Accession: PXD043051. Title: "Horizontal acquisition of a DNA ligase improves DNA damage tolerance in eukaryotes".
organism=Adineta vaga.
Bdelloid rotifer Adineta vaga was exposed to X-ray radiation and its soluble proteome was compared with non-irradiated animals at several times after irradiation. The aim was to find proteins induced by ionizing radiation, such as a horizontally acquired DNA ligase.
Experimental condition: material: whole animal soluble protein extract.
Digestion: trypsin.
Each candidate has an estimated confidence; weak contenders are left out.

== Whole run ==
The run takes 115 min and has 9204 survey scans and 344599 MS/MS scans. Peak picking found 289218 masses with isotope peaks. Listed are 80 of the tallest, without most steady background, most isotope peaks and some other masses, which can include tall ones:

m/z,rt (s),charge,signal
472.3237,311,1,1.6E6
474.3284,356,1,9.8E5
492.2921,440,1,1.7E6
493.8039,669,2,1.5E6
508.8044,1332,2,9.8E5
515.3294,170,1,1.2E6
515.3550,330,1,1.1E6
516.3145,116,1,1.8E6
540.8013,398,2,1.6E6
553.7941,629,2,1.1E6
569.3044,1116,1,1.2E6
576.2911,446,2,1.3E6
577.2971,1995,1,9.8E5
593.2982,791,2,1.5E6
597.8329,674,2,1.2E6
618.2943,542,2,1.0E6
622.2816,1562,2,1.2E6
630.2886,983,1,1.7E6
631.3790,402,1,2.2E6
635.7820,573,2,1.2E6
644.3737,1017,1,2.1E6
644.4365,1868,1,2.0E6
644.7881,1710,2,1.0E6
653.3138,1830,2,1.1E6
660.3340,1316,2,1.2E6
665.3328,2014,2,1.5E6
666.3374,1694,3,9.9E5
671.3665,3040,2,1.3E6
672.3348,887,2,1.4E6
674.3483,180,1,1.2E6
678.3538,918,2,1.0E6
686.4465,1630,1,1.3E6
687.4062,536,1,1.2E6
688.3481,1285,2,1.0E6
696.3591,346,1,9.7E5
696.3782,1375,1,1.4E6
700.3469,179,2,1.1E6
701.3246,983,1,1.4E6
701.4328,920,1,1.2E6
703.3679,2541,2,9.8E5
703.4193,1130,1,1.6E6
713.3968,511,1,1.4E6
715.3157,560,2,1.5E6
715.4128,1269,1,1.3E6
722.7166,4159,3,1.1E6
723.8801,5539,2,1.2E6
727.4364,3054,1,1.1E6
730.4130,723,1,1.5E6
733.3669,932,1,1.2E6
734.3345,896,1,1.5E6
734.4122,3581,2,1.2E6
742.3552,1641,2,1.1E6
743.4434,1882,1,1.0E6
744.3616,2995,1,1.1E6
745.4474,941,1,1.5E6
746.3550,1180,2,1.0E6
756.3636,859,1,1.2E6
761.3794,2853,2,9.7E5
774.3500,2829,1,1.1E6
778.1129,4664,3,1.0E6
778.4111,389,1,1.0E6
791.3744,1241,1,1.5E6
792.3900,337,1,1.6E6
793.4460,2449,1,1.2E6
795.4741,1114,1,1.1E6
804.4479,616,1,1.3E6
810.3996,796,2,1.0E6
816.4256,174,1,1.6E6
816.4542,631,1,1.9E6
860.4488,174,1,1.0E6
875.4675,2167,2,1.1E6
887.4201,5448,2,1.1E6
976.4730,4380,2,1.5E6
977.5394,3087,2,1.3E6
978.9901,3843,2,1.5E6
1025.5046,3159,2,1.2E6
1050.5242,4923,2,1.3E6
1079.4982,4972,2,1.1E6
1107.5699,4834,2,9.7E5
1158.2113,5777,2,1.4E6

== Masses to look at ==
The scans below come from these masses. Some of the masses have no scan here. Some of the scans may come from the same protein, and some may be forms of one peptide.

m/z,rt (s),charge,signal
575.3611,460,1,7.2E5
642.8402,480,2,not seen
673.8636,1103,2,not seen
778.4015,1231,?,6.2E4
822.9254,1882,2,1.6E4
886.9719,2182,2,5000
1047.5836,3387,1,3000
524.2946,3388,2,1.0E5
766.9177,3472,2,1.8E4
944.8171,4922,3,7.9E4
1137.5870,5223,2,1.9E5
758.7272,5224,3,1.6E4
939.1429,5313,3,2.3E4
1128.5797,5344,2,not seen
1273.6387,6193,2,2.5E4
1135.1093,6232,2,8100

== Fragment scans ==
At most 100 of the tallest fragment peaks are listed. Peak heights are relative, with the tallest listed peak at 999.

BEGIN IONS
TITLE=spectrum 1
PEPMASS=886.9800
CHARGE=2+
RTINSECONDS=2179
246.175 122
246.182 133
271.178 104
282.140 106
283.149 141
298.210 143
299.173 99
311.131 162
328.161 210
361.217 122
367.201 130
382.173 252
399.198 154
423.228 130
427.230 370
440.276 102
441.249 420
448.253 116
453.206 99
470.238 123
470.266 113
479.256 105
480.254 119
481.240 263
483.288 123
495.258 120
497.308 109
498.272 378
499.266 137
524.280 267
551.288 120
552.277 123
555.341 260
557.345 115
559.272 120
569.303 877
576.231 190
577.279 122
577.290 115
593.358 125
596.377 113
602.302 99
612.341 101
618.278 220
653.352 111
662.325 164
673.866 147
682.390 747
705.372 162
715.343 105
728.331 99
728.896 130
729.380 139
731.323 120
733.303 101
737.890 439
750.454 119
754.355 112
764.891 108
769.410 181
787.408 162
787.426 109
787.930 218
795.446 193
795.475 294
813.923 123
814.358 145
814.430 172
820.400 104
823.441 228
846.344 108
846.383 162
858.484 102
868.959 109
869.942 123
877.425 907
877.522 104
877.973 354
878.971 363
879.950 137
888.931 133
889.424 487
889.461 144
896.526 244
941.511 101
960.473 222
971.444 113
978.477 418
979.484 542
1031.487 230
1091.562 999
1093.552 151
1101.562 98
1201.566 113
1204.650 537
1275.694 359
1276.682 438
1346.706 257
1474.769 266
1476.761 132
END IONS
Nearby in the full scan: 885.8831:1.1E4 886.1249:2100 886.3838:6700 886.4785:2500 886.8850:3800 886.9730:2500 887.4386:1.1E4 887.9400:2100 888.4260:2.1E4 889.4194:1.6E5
Possible peptides:
#1 GAAVQAAILTGDKSEDVK: near certain
Fragment ions: 246.182 (y2) | 271.178 (a4) | 299.173 (b4) | 427.230 (b5) | 480.254 (b6-H2O) | 481.240 (b6-NH3) | 498.272 (b6) | 551.288 (b7-H2O) | 552.277 (b7-NH3) | 559.272 (y5-H2O) | 569.303 (b7) | 577.279 (y5) | 673.866 (y13^2) | 682.390 (b8) | 705.372 (y6) | 728.896 (y14-H2O^2) | 729.380 (y14-NH3^2) | 737.890 (y14^2) | 787.426 (y15^2) | 795.475 (b9) | 813.923 (b17^2) | 814.430 (y16-NH3^2) | 820.400 (y7) | 877.425 (y8) | 877.973 (precursor-H2O^2) | 896.526 (b10) | 960.473 (y9-H2O) | 978.477 (y9) | 1091.562 (y10) | 1204.650 (y11) | 1275.694 (y12) | 1346.706 (y13) | 1474.769 (y14)

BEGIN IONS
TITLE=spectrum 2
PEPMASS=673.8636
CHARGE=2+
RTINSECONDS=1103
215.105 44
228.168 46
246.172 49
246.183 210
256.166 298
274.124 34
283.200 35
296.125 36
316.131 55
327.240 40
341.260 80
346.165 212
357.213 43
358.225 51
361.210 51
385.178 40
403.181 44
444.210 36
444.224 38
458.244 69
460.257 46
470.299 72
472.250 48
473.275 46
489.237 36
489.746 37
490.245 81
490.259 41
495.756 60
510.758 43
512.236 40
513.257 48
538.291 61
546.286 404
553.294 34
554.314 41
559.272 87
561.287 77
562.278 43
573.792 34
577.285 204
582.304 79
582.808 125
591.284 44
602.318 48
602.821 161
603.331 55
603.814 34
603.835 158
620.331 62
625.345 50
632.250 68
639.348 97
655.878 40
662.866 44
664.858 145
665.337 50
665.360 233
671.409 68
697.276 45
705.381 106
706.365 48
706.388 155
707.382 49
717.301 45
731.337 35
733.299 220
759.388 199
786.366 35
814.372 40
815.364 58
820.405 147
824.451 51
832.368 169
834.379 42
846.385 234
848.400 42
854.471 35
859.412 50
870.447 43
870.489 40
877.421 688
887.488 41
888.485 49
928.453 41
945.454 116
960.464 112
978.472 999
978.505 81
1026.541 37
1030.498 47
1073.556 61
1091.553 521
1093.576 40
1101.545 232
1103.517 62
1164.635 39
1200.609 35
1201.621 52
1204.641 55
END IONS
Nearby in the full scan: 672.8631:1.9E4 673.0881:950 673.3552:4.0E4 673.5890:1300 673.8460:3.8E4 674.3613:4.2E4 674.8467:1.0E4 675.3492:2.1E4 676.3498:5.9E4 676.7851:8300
Against scan 1, this peptide measures about 426.23 Da lighter. Recurring here: that scan's y2, y5, y6, y7, y8, y9, y10 and y11. Shifted by that mass: that scan's b8 to 256.166 (b3 here), b10 to 470.299 (b5 here).
Possible peptides:
#1 AAILTGDKSEDVK: near certain
Fragment ions: 215.105 (int. DV) | 228.168 (a3) | 246.183 (y2) | 256.166 (b3) | 361.210 (y3) | 470.299 (b5) | 489.746 (y9^2) | 490.245 (y4) | 546.286 (y10^2) | 559.272 (y5-H2O) | 577.285 (y5) | 602.821 (y11^2) | 664.858 (precursor-H2O^2) | 665.360 (precursor-NH3^2) | 705.381 (y6) | 820.405 (y7) | 859.412 (y8-H2O) | 877.421 (y8) | 960.464 (y9-H2O) | 978.472 (y9) | 1073.556 (y10-H2O) | 1091.553 (y10) | 1101.545 (b11) | 1200.609 (b12) | 1201.621 (b12+i) | 1204.641 (y11)

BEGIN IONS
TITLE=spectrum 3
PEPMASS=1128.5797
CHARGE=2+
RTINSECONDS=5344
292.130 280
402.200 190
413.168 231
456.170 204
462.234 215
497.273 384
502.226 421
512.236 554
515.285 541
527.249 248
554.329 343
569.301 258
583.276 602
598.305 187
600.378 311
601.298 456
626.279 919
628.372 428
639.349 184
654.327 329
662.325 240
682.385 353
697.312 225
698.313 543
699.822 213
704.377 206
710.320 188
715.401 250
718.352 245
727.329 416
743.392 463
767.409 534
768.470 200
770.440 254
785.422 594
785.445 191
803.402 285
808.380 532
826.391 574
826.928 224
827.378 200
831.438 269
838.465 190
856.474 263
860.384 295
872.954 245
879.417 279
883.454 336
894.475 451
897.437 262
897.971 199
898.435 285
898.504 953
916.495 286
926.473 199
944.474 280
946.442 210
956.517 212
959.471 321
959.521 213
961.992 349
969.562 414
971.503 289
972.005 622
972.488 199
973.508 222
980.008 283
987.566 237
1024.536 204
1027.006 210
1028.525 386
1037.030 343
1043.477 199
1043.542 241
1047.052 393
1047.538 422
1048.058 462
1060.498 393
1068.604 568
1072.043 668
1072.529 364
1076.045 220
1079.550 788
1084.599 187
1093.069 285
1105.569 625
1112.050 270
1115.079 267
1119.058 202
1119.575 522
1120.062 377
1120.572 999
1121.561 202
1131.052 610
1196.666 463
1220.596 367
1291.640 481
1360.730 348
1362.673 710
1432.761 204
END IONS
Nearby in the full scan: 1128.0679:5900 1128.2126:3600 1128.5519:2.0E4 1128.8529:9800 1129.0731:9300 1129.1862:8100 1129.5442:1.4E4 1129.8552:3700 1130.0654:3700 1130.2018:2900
Possible peptides: no reliable match

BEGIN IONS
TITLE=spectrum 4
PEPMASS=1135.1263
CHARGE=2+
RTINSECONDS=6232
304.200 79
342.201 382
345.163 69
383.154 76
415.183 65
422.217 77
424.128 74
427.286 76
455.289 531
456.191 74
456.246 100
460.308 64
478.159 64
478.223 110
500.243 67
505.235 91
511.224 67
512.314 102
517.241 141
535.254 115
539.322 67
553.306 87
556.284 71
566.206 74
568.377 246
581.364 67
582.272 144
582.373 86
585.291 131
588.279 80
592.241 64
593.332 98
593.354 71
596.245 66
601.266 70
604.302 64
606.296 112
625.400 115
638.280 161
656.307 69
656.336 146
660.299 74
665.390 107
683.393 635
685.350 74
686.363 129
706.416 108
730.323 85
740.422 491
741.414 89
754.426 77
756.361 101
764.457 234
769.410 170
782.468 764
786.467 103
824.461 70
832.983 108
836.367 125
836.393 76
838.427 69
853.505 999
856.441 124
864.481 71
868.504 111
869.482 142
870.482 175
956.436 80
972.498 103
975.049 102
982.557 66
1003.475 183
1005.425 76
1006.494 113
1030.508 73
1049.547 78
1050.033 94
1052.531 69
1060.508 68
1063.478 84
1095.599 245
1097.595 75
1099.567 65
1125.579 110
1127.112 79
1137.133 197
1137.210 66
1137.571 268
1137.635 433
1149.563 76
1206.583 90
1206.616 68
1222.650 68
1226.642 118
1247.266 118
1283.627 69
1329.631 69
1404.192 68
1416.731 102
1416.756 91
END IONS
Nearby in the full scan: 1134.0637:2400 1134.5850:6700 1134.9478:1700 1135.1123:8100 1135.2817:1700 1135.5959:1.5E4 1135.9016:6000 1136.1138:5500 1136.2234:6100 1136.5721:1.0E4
Possible peptides:
#1 DLLLLDVAPLSLGIETAGGVMTA: near certain
Fragment ions: 342.201 (b3) | 345.163 (int. GGVM) | 455.289 (b4) | 517.241 (y6-H2O) | 535.254 (y6) | 568.377 (b5) | 581.364 (int. PLSLGI) | 588.279 (y7-H2O) | 606.296 (y7) | 665.390 (b6-H2O) | 683.393 (b6) | 764.457 (b7-H2O) | 782.468 (b7) | 836.393 (y9) | 853.505 (b8) | 1006.494 (y11) | 1206.616 (y13) | 1416.731 (y15)

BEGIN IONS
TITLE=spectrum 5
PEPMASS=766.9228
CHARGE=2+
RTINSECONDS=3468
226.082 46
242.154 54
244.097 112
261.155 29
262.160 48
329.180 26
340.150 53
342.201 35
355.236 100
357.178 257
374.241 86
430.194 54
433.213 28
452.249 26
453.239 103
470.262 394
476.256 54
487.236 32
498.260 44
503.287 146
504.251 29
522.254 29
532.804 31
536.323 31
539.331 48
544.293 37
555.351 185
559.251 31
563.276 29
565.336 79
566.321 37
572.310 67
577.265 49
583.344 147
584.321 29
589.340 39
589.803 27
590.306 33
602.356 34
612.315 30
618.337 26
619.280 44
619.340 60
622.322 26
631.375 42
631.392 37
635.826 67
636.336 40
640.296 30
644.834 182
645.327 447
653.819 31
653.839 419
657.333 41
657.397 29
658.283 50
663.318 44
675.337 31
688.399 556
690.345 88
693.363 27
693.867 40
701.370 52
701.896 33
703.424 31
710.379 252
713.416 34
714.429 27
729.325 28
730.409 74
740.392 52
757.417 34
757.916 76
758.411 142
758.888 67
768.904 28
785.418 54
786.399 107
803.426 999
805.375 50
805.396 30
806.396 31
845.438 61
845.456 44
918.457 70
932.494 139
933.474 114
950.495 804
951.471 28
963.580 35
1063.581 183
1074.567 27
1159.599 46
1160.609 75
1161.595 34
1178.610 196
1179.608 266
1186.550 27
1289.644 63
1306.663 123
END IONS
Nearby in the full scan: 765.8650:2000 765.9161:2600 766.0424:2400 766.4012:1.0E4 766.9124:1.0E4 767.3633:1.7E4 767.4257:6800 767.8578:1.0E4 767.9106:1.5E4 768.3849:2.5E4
Possible peptides:
#1 LLQDLFN[Deamidated]GKELNK: near certain
Fragment ions: 261.155 (y2) | 355.236 (b3) | 357.178 (int. LQD) | 374.241 (y3) | 430.194 (int. N[Deamidated]GKE) | 452.249 (b4-H2O) | 453.239 (b4-NH3) | 470.262 (b4) | 503.287 (y4) | 555.351 (a5) | 565.336 (b5-H2O) | 566.321 (b5-NH3) | 583.344 (b5) | 589.803 (y10^2) | 590.306 (y10^2+i) | 631.375 (y5) | 644.834 (y11-H2O^2) | 645.327 (y11-NH3^2) | 653.839 (y11^2) | 688.399 (y6) | 693.867 (b12^2) | 701.370 (y12-H2O^2) | 710.379 (y12^2) | 730.409 (b6) | 757.916 (precursor-H2O^2) | 758.411 (precursor-NH3^2) | 785.418 (y7-H2O) | 786.399 (y7-NH3) | 803.426 (y7) | 845.438 (b7) | 932.494 (y8-H2O) | 933.474 (y8-NH3) | 950.495 (y8) | 1063.581 (y9) | 1159.599 (b10) | 1160.609 (y10-H2O) | 1161.595 (y10-NH3) | 1178.610 (y10) | 1179.608 (y10+i) | 1289.644 (y11-NH3) | 1306.663 (y11)

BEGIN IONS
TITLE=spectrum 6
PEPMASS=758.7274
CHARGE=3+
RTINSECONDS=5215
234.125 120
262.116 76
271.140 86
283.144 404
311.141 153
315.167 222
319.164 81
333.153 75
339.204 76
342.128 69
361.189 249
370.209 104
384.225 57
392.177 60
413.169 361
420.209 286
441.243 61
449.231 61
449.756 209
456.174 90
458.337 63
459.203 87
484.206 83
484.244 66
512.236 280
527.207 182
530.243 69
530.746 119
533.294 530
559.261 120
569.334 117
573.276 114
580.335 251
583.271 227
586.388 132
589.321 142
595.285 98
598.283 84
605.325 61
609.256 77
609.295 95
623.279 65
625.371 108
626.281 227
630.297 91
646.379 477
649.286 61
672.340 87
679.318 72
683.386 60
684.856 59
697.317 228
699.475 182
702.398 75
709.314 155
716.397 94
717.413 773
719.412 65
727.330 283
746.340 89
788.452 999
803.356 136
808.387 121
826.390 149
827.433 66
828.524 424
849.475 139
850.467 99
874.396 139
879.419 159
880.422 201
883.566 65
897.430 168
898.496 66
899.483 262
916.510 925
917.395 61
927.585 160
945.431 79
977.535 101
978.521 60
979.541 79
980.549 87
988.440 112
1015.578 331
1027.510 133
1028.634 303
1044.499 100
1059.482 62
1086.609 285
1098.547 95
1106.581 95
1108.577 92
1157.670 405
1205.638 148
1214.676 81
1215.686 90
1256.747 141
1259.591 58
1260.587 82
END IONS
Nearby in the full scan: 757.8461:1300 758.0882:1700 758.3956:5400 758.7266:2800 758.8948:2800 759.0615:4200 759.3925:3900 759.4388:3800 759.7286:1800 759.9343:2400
Possible peptides:
#1 SINPDEAVAYGAAVQAAILTGDK: near certain
Fragment ions: 271.140 (int. QAA) | 315.167 (b3) | 319.164 (y3) | 342.128 (int. PDE) | 370.209 (int. AAVQ) | 384.225 (int. QAAI) | 413.169 (int. PDEA) | 420.209 (y4) | 449.756 (y9-H2O^2) | 456.174 (int. NPDE) | 512.236 (int. PDEAV) | 533.294 (y5) | 583.271 (int. PDEAVA) | 646.379 (y6) | 709.314 (b7-H2O) | 717.413 (y7) | 727.330 (b7) | 788.452 (y8) | 808.387 (b8-H2O) | 826.390 (b8) | 879.419 (b9-H2O) | 897.430 (b9) | 898.496 (y9-H2O) | 899.483 (y9-NH3) | 916.510 (y9) | 1015.578 (y10) | 1086.609 (y11) | 1214.676 (y13) | 1215.686 (y13+i) | 1259.591 (b13) | 1260.587 (b13+i)

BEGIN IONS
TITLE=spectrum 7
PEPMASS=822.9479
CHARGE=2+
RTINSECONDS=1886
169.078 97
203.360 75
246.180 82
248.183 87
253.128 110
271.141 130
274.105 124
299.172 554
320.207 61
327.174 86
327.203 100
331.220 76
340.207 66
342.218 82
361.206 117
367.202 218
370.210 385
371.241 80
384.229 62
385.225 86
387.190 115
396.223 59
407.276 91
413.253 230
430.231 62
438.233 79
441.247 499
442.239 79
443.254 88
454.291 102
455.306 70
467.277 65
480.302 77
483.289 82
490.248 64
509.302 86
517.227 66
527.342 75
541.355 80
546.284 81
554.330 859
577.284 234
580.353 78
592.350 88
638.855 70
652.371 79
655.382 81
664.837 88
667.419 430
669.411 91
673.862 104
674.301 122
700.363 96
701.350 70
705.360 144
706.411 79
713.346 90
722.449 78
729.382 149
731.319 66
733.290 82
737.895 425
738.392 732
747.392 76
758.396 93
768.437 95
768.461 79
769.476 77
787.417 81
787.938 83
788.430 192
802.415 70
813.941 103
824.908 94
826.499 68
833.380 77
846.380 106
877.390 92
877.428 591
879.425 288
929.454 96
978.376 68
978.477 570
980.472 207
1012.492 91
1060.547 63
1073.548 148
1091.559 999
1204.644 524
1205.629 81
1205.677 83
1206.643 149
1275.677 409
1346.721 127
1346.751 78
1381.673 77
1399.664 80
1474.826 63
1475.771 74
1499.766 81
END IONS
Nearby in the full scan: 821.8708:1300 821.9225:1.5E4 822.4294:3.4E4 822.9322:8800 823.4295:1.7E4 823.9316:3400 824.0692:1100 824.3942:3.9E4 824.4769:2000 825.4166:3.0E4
Against scan 1, the neutral mass is about 128.06 Da lighter. The peaks in common include scan 1's y9, y10, y11, y12, y13, y13^2, y14^2 and y15^2. Shifted by that mass: scan 1's b5 to 299.172 (b3 here), b6 to 370.210 (b4 here), b7 to 441.247 (b5 here), b8 to 554.330 (b6 here), b9 to 667.419 (b7 here).
Possible peptides:
#1 AVQAAILTGDKSEDVK: near certain
Fragment ions: 246.180 (y2) | 271.141 (int. QAA) | 274.105 (int. TGD) | 299.172 (b3) | 361.206 (y3) | 370.210 (b4) | 387.190 (int. LTGD) | 413.253 (a5) | 441.247 (b5) | 490.248 (y4) | 546.284 (y10^2) | 554.330 (b6) | 577.284 (y5) | 667.419 (b7) | 673.862 (y13^2) | 700.363 (b14^2) | 729.382 (y14-NH3^2) | 737.895 (y14^2) | 738.392 (y14^2+i) | 768.461 (b8) | 787.417 (y15^2) | 813.941 (precursor-H2O^2) | 877.428 (y8) | 978.477 (y9) | 1073.548 (y10-H2O) | 1091.559 (y10) | 1204.644 (y11) | 1275.677 (y12) | 1346.721 (y13)

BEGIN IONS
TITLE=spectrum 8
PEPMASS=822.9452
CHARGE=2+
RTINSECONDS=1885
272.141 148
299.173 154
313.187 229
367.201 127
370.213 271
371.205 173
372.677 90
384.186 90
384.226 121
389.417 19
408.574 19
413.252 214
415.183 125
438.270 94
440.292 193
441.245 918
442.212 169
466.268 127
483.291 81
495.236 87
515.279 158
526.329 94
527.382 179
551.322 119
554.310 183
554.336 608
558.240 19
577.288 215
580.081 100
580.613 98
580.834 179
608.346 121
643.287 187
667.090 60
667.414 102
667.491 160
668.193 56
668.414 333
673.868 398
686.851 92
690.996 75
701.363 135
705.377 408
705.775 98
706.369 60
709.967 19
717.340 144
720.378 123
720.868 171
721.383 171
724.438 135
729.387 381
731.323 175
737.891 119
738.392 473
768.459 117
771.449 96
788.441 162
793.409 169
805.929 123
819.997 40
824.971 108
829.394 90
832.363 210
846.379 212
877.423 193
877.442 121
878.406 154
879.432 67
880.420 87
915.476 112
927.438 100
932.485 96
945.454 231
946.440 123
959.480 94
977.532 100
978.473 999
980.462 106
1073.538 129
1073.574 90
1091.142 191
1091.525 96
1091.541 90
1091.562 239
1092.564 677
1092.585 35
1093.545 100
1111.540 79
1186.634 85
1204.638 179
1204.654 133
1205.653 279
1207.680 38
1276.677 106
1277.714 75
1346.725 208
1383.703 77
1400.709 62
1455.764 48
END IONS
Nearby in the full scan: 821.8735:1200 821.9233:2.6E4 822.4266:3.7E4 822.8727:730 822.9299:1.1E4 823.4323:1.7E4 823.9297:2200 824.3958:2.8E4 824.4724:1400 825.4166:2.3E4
Same precursor as scan 7 and at about the same time. Recurring here: that scan's y5, y8, y9, y10, y11, y13, y13^2 and y14^2.
Possible peptides:
#1 AVQAAILTGDKSEDVK: near certain
Fragment ions: 299.173 (b3) | 370.213 (b4) | 384.226 (int. QAAI) | 413.252 (a5) | 441.245 (b5) | 554.336 (b6) | 577.288 (y5) | 667.414 (b7) | 673.868 (y13^2) | 705.377 (y6) | 729.387 (y14-NH3^2) | 737.891 (y14^2) | 768.459 (b8) | 877.423 (y8) | 978.473 (y9) | 1073.538 (y10-H2O) | 1091.562 (y10) | 1186.634 (y11-H2O) | 1204.638 (y11) | 1346.725 (y13)

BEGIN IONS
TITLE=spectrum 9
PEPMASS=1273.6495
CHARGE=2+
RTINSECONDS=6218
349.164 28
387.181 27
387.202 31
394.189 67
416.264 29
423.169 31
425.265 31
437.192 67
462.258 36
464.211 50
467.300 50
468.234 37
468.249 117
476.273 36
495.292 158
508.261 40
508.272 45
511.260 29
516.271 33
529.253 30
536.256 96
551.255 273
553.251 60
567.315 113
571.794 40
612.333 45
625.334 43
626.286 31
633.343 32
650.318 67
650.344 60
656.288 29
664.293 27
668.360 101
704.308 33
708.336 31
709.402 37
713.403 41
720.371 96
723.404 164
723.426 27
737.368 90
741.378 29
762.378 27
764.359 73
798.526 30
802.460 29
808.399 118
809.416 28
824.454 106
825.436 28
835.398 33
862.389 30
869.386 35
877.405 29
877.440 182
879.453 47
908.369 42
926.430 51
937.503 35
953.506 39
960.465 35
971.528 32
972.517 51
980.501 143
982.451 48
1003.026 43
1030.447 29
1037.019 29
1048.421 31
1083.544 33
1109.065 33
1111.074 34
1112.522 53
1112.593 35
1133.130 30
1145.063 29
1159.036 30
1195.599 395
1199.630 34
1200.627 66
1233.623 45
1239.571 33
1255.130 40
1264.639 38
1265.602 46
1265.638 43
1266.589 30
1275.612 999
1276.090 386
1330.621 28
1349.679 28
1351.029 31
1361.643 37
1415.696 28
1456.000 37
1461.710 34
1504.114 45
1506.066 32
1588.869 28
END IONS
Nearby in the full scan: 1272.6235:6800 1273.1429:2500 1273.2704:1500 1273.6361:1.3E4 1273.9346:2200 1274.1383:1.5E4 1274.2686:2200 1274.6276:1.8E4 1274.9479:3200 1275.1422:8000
Possible peptides:
#1 GVPQIEVTFDIDANGILNVSAMDK: very likely
Fragment ions: 464.211 (y4) | 467.300 (a5) | 468.249 (int. PQIE) | 495.292 (b5) | 551.255 (y5) | 567.315 (int. PQIEV) | 650.318 (y6) | 668.360 (int. PQIEVT) | 723.404 (b7) | 764.359 (y7) | 824.454 (b8) | 877.440 (y8) | 953.506 (b9-H2O) | 971.528 (b9) | 972.517 (y9-H2O) | 1195.599 (y22^2) | 1199.630 (b11) | 1264.639 (precursor-H2O^2) | 1330.621 (y13-NH3)

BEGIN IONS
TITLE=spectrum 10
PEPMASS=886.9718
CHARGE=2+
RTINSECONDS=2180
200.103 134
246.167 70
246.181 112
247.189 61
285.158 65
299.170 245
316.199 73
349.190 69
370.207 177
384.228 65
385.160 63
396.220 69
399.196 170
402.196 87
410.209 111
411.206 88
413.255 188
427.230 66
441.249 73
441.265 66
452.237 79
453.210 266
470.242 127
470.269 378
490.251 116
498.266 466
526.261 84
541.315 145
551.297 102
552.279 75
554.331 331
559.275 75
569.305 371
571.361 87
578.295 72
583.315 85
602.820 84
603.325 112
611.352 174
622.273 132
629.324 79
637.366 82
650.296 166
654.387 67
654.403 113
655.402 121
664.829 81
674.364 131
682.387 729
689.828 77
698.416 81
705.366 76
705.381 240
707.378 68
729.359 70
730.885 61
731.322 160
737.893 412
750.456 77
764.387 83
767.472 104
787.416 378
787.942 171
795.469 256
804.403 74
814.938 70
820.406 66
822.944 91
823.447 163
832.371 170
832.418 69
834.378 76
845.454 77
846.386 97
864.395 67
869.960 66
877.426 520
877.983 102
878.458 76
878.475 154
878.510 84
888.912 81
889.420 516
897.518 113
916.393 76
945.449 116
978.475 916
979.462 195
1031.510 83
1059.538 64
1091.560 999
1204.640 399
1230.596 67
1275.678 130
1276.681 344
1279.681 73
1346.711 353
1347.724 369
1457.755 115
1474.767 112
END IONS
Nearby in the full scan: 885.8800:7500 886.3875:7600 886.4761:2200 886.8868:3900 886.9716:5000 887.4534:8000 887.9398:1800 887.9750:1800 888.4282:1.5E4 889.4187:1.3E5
The same precursor as scan 1 and at about the same time. Recurring here: scan 1's y9, y10, y11, y12, y13, y14, y14^2 and y15^2.
Possible peptides:
#1 GAAVQAAILTGDKSEDVK: near certain
Fragment ions: 200.103 (b3) | 246.181 (y2) | 299.170 (b4) | 370.207 (int. AAVQ) | 402.196 (int. TGDK) | 410.209 (b5-NH3) | 427.230 (b5) | 470.269 (a6) | 490.251 (y4) | 498.266 (b6) | 551.297 (b7-H2O) | 552.279 (b7-NH3) | 559.275 (y5-H2O) | 569.305 (b7) | 602.820 (y11^2) | 603.325 (y11^2+i) | 682.387 (b8) | 705.381 (y6) | 737.893 (y14^2) | 764.387 (b16^2) | 767.472 (a9) | 787.416 (y15^2) | 795.469 (b9) | 820.406 (y7) | 822.944 (y16^2) | 823.447 (y16^2+i) | 877.426 (y8) | 878.458 (precursor-NH3^2) | 878.510 (b10-H2O) | 978.475 (y9) | 1091.560 (y10) | 1204.640 (y11) | 1275.678 (y12) | 1346.711 (y13) | 1347.724 (y13+i) | 1457.755 (y14-NH3) | 1474.767 (y14)

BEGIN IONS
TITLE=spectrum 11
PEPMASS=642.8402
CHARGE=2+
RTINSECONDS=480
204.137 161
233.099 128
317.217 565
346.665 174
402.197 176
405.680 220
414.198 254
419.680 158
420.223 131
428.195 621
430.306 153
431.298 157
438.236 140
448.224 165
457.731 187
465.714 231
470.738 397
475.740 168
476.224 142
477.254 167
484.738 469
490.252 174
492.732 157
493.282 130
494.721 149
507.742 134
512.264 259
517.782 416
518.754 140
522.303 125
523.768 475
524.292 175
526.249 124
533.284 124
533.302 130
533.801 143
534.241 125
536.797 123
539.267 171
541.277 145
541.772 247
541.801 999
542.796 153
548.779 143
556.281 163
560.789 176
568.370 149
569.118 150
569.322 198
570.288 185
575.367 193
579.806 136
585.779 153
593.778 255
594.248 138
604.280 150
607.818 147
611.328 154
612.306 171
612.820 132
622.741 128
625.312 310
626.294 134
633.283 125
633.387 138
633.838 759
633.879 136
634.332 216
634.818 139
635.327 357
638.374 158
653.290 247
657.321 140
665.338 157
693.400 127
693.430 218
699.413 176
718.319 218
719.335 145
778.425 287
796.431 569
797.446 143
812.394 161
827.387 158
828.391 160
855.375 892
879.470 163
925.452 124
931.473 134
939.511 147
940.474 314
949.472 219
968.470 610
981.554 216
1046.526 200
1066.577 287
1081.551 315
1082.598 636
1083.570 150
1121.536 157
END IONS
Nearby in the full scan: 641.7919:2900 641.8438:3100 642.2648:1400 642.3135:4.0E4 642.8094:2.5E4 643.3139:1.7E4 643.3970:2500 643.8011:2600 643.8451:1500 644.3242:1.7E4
Possible peptides:
#1 AMTK[Carbamidomethyl]DNHLLGK: likely
Fragment ions: 204.137 (y2) | 317.217 (y3) | 419.680 (b7-NH3^2) | 428.195 (b7^2) | 430.306 (y4) | 475.740 (b8-H2O^2) | 476.224 (b8-NH3^2) | 484.738 (b8^2) | 533.284 (y9-NH3^2) | 541.277 (b9^2) | 541.801 (y9^2) | 560.789 (b10-H2O^2) | 604.280 (b5) | 633.838 (precursor-H2O^2) | 634.332 (precursor-NH3^2) | 718.319 (b6) | 778.425 (y7-H2O) | 796.431 (y7) | 827.387 (a7) | 828.391 (a7+i) | 855.375 (b7) | 940.474 (a8) | 968.470 (b8) | 981.554 (y8) | 1081.551 (b9) | 1082.598 (y9) | 1121.536 (b10-NH3)

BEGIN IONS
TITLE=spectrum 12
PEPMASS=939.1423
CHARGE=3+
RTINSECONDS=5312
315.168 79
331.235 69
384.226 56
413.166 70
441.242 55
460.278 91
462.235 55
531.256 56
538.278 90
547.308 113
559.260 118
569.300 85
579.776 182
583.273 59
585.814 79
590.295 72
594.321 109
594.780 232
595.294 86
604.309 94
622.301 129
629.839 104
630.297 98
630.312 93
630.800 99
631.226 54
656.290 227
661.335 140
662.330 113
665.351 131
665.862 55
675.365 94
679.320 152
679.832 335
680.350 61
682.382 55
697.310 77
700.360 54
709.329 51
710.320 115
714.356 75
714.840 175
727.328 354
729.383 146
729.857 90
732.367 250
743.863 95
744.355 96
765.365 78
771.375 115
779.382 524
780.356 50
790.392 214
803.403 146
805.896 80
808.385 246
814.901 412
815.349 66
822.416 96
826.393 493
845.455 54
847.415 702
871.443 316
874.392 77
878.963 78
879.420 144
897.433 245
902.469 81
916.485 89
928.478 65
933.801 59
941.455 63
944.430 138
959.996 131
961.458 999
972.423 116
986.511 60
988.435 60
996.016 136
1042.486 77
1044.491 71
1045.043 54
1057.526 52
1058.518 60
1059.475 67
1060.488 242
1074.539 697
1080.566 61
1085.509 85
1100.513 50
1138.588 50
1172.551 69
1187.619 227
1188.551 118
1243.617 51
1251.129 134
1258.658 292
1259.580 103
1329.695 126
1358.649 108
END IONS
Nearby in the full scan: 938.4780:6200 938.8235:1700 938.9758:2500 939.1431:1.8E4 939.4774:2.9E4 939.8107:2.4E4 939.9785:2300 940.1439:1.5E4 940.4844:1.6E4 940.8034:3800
Possible peptides: not identified

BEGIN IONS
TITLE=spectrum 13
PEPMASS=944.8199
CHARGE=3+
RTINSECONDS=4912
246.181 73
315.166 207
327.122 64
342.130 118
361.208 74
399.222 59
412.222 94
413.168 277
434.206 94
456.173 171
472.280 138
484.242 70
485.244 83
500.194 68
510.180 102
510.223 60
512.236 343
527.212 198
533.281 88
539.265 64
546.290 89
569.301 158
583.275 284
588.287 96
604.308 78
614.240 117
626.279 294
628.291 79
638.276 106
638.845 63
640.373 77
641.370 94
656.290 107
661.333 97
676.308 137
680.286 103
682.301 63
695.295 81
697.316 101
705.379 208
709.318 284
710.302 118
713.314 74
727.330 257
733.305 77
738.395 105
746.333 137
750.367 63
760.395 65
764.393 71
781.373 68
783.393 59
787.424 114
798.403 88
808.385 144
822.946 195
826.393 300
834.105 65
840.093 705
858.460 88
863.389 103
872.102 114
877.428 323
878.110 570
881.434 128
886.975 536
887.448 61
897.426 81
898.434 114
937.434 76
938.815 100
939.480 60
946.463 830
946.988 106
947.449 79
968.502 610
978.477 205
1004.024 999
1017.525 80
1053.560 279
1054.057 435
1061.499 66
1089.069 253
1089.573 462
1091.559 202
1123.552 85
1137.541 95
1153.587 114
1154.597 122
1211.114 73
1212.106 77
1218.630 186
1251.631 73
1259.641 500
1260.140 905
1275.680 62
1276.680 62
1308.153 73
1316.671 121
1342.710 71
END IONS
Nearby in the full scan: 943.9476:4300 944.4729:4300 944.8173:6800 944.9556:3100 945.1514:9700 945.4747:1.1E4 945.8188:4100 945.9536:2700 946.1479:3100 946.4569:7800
Compared with scan 6, the neutral mass is about 558.28 Da heavier. The peaks in common include scan 6's b3, b7, b8 and b9. Moved by the same mass: that scan's y3 to 877.428 (y8 here), y4 to 978.477 (y9 here), y5 to 1091.559 (y10 here), y7 to 1275.680 (y12 here).
Possible peptides:
#1 SINPDEAVAYGAAVQAAILTGDKSDEVK: likely
#2 SINPDEAVAYGAAVQAAILTGDKSEDVK: long shot
The evidence is split between these peptides.
Fragment ions, assuming the first: 246.181 (y2) | 315.166 (b3) | 342.130 (int. PDE) | 412.222 (b4) | 413.168 (int. PDEA) | 456.173 (int. NPDE) | 510.223 (b5-NH3) | 512.236 (int. PDEAV) | 546.290 (y10^2) | 583.275 (int. PDEAVA) | 628.291 (a6) | 638.276 (b6-H2O) | 656.290 (b6) | 705.379 (y6) | 709.318 (b7-H2O) | 710.302 (b7-NH3) | 727.330 (b7) | 787.424 (y15^2) | 798.403 (a8) | 808.385 (b8-H2O) | 822.946 (y16^2) | 826.393 (b8) | 840.093 (y25^3) | 858.460 (y17^2) | 877.428 (y8) | 878.110 (y26^3) | 886.975 (y18^2) | 897.426 (b9) | 938.815 (precursor-H2O^3) | 968.502 (y19^2) | 978.477 (y9) | 1004.024 (y20^2) | 1053.560 (y21^2) | 1054.057 (y21^2+i) | 1089.069 (y22^2) | 1089.573 (y22^2+i) | 1091.559 (y10) | 1153.587 (y23^2) | 1211.114 (y24^2) | 1259.641 (y25^2) | 1260.140 (y25^2+i) | 1275.680 (y12) | 1276.680 (y12+i) | 1308.153 (y26-NH3^2) | 1316.671 (y26^2)

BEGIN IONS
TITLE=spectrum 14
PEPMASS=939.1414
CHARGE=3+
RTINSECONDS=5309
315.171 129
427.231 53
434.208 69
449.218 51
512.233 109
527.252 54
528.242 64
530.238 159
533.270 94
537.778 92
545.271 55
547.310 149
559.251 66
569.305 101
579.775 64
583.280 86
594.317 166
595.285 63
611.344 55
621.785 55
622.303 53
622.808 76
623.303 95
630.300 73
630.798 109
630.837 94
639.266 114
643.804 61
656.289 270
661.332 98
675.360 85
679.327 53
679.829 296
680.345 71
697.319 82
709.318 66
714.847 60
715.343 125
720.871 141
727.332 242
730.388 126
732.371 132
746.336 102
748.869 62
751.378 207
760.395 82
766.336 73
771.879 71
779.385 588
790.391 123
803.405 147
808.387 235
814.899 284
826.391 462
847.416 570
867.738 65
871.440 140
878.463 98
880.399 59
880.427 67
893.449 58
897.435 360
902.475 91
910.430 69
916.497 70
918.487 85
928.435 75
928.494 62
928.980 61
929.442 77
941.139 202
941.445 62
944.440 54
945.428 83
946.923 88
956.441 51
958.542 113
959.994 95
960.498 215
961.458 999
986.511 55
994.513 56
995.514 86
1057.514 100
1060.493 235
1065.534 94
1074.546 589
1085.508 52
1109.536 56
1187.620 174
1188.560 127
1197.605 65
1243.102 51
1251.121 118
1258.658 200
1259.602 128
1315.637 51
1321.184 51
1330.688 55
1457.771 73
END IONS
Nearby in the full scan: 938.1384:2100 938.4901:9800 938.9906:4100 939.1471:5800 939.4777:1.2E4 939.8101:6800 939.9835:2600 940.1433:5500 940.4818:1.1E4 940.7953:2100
Possible peptides: unknown

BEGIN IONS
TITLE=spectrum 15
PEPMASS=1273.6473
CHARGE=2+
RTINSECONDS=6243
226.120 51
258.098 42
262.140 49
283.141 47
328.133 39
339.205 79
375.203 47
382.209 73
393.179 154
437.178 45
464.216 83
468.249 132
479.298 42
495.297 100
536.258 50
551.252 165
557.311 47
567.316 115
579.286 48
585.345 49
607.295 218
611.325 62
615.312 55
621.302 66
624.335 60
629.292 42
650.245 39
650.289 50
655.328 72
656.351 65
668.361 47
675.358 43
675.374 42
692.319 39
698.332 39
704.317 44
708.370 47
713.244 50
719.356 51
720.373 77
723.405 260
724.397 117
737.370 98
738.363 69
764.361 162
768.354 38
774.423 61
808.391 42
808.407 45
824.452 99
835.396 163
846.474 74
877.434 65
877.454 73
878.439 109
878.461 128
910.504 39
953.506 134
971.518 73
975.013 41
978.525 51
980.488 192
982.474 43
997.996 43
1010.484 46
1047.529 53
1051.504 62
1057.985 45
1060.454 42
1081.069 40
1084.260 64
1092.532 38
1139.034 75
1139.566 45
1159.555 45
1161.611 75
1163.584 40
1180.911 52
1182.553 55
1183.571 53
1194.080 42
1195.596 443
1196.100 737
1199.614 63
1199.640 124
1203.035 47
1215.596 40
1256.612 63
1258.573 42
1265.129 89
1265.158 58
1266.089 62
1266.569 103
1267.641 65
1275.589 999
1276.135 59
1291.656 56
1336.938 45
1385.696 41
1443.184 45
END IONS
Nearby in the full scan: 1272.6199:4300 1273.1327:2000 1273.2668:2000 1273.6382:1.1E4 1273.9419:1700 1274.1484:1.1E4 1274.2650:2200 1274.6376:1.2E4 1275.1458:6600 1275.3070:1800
The same precursor as scan 9 and at about the same time. Recurring here: that scan's b8, b9, b11, y4, y5, y7, y8 and y22^2.
Possible peptides:
#1 GVPQIEVTFDIDANGILNVSAMDK: near certain
Fragment ions: 262.140 (y2) | 339.205 (int. PQI) | 382.209 (b4) | 393.179 (y3) | 464.216 (y4) | 468.249 (int. PQIE) | 495.297 (b5) | 551.252 (y5) | 567.316 (int. PQIEV) | 624.335 (b6) | 668.361 (int. PQIEVT) | 723.405 (b7) | 764.361 (y7) | 824.452 (b8) | 877.454 (y8) | 953.506 (b9-H2O) | 971.518 (b9) | 1161.611 (y11) | 1195.596 (y22^2) | 1196.100 (y22^2+i) | 1199.640 (b11) | 1215.596 (y12-NH3) | 1265.129 (precursor-NH3^2) | 1385.696 (b13)

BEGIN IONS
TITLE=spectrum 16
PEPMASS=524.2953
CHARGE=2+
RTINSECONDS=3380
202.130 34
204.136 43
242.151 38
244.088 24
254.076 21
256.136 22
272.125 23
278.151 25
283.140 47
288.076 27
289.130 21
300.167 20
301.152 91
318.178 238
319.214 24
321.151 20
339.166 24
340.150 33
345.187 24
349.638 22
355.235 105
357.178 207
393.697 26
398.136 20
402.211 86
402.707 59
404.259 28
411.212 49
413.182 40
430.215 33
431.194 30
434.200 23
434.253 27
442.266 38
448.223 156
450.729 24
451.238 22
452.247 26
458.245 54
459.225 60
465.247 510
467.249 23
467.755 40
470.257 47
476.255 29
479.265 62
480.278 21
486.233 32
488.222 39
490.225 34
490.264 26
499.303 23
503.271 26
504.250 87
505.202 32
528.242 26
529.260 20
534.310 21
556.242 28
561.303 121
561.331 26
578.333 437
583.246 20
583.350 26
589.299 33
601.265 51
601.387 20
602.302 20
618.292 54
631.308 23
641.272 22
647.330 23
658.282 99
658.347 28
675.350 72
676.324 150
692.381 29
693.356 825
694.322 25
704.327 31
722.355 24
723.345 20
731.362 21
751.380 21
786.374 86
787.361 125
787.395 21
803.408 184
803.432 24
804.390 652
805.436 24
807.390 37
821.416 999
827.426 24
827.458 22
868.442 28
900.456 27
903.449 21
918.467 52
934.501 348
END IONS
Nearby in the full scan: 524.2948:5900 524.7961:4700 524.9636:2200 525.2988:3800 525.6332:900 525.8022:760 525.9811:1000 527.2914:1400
Relative to scan 5, the neutral mass is about 485.26 Da lighter. Shared peaks include that scan's b3, b4 and b5. Moved by the same mass: that scan's y7 to 318.178 (y3 here), y8 to 465.247 (y4 here), y9 to 578.333 (y5 here), y10 to 693.356 (y6 here), y11 to 821.416 (y7 here).
Possible peptides:
#1 LLQDLFNGK: near certain
Fragment ions: 204.136 (y2) | 242.151 (int. LQ) | 300.167 (y3-H2O) | 301.152 (y3-NH3) | 318.178 (y3) | 355.235 (b3) | 357.178 (int. LQD) | 402.211 (y7-H2O^2) | 411.212 (y7^2) | 442.266 (a4) | 448.223 (y4-NH3) | 452.247 (b4-H2O) | 465.247 (y4) | 467.755 (y8^2) | 470.257 (b4) | 504.250 (int. QDLF) | 561.303 (y5-NH3) | 578.333 (y5) | 583.350 (b5) | 675.350 (y6-H2O) | 676.324 (y6-NH3) | 693.356 (y6) | 803.408 (y7-H2O) | 804.390 (y7-NH3) | 821.416 (y7) | 827.426 (b7-NH3) | 934.501 (y8)

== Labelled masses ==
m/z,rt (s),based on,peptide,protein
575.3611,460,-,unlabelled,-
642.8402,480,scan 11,AMTK[Carbamidomethyl]DNHLLGK (uncertain),"Heat shock protein 70 (A0A815IB00), if the peptide is right"
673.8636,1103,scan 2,AAILTGDKSEDVK,Heat shock protein 70 (A0A815IB00)
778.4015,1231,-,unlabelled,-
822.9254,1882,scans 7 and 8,AVQAAILTGDKSEDVK,Heat shock protein 70 (A0A815IB00)
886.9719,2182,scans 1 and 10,GAAVQAAILTGDKSEDVK,Heat shock protein 70 (A0A815IB00)
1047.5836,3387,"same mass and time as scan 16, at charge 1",LLQDLFNGK,Heat shock protein 70 (A0A815IB00)
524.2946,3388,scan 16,LLQDLFNGK,Heat shock protein 70 (A0A815IB00)
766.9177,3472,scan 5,LLQDLFN[Deamidated]GKELNK,Heat shock protein 70 (A0A815IB00)
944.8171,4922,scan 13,SINPDEAVAYGAAVQAAILTGDKSDEVK (uncertain),-
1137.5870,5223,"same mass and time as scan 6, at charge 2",SINPDEAVAYGAAVQAAILTGDK,Heat shock protein 70 (A0A815IB00)
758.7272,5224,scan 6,SINPDEAVAYGAAVQAAILTGDK,Heat shock protein 70 (A0A815IB00)
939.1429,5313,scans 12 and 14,unlabelled,-
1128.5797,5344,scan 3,unlabelled,-
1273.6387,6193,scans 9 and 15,GVPQIEVTFDIDANGILNVSAMDK,Heat shock protein 70 (A0A815IB00)
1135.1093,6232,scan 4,DLLLLDVAPLSLGIETAGGVMTA,Heat shock protein 70 (A0A815IB00)

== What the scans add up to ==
- Scans 1, 2, 4, 5, 6, 7, 8, 9, 10, 15 and 16: 8 peptides of Heat shock protein 70 (XAT740_LOCUS32156, A0A815IB00, Adineta ricciae). These scans cover residues 350-413 and 471-494 of its 648 residues. Scan 11 may belong here too.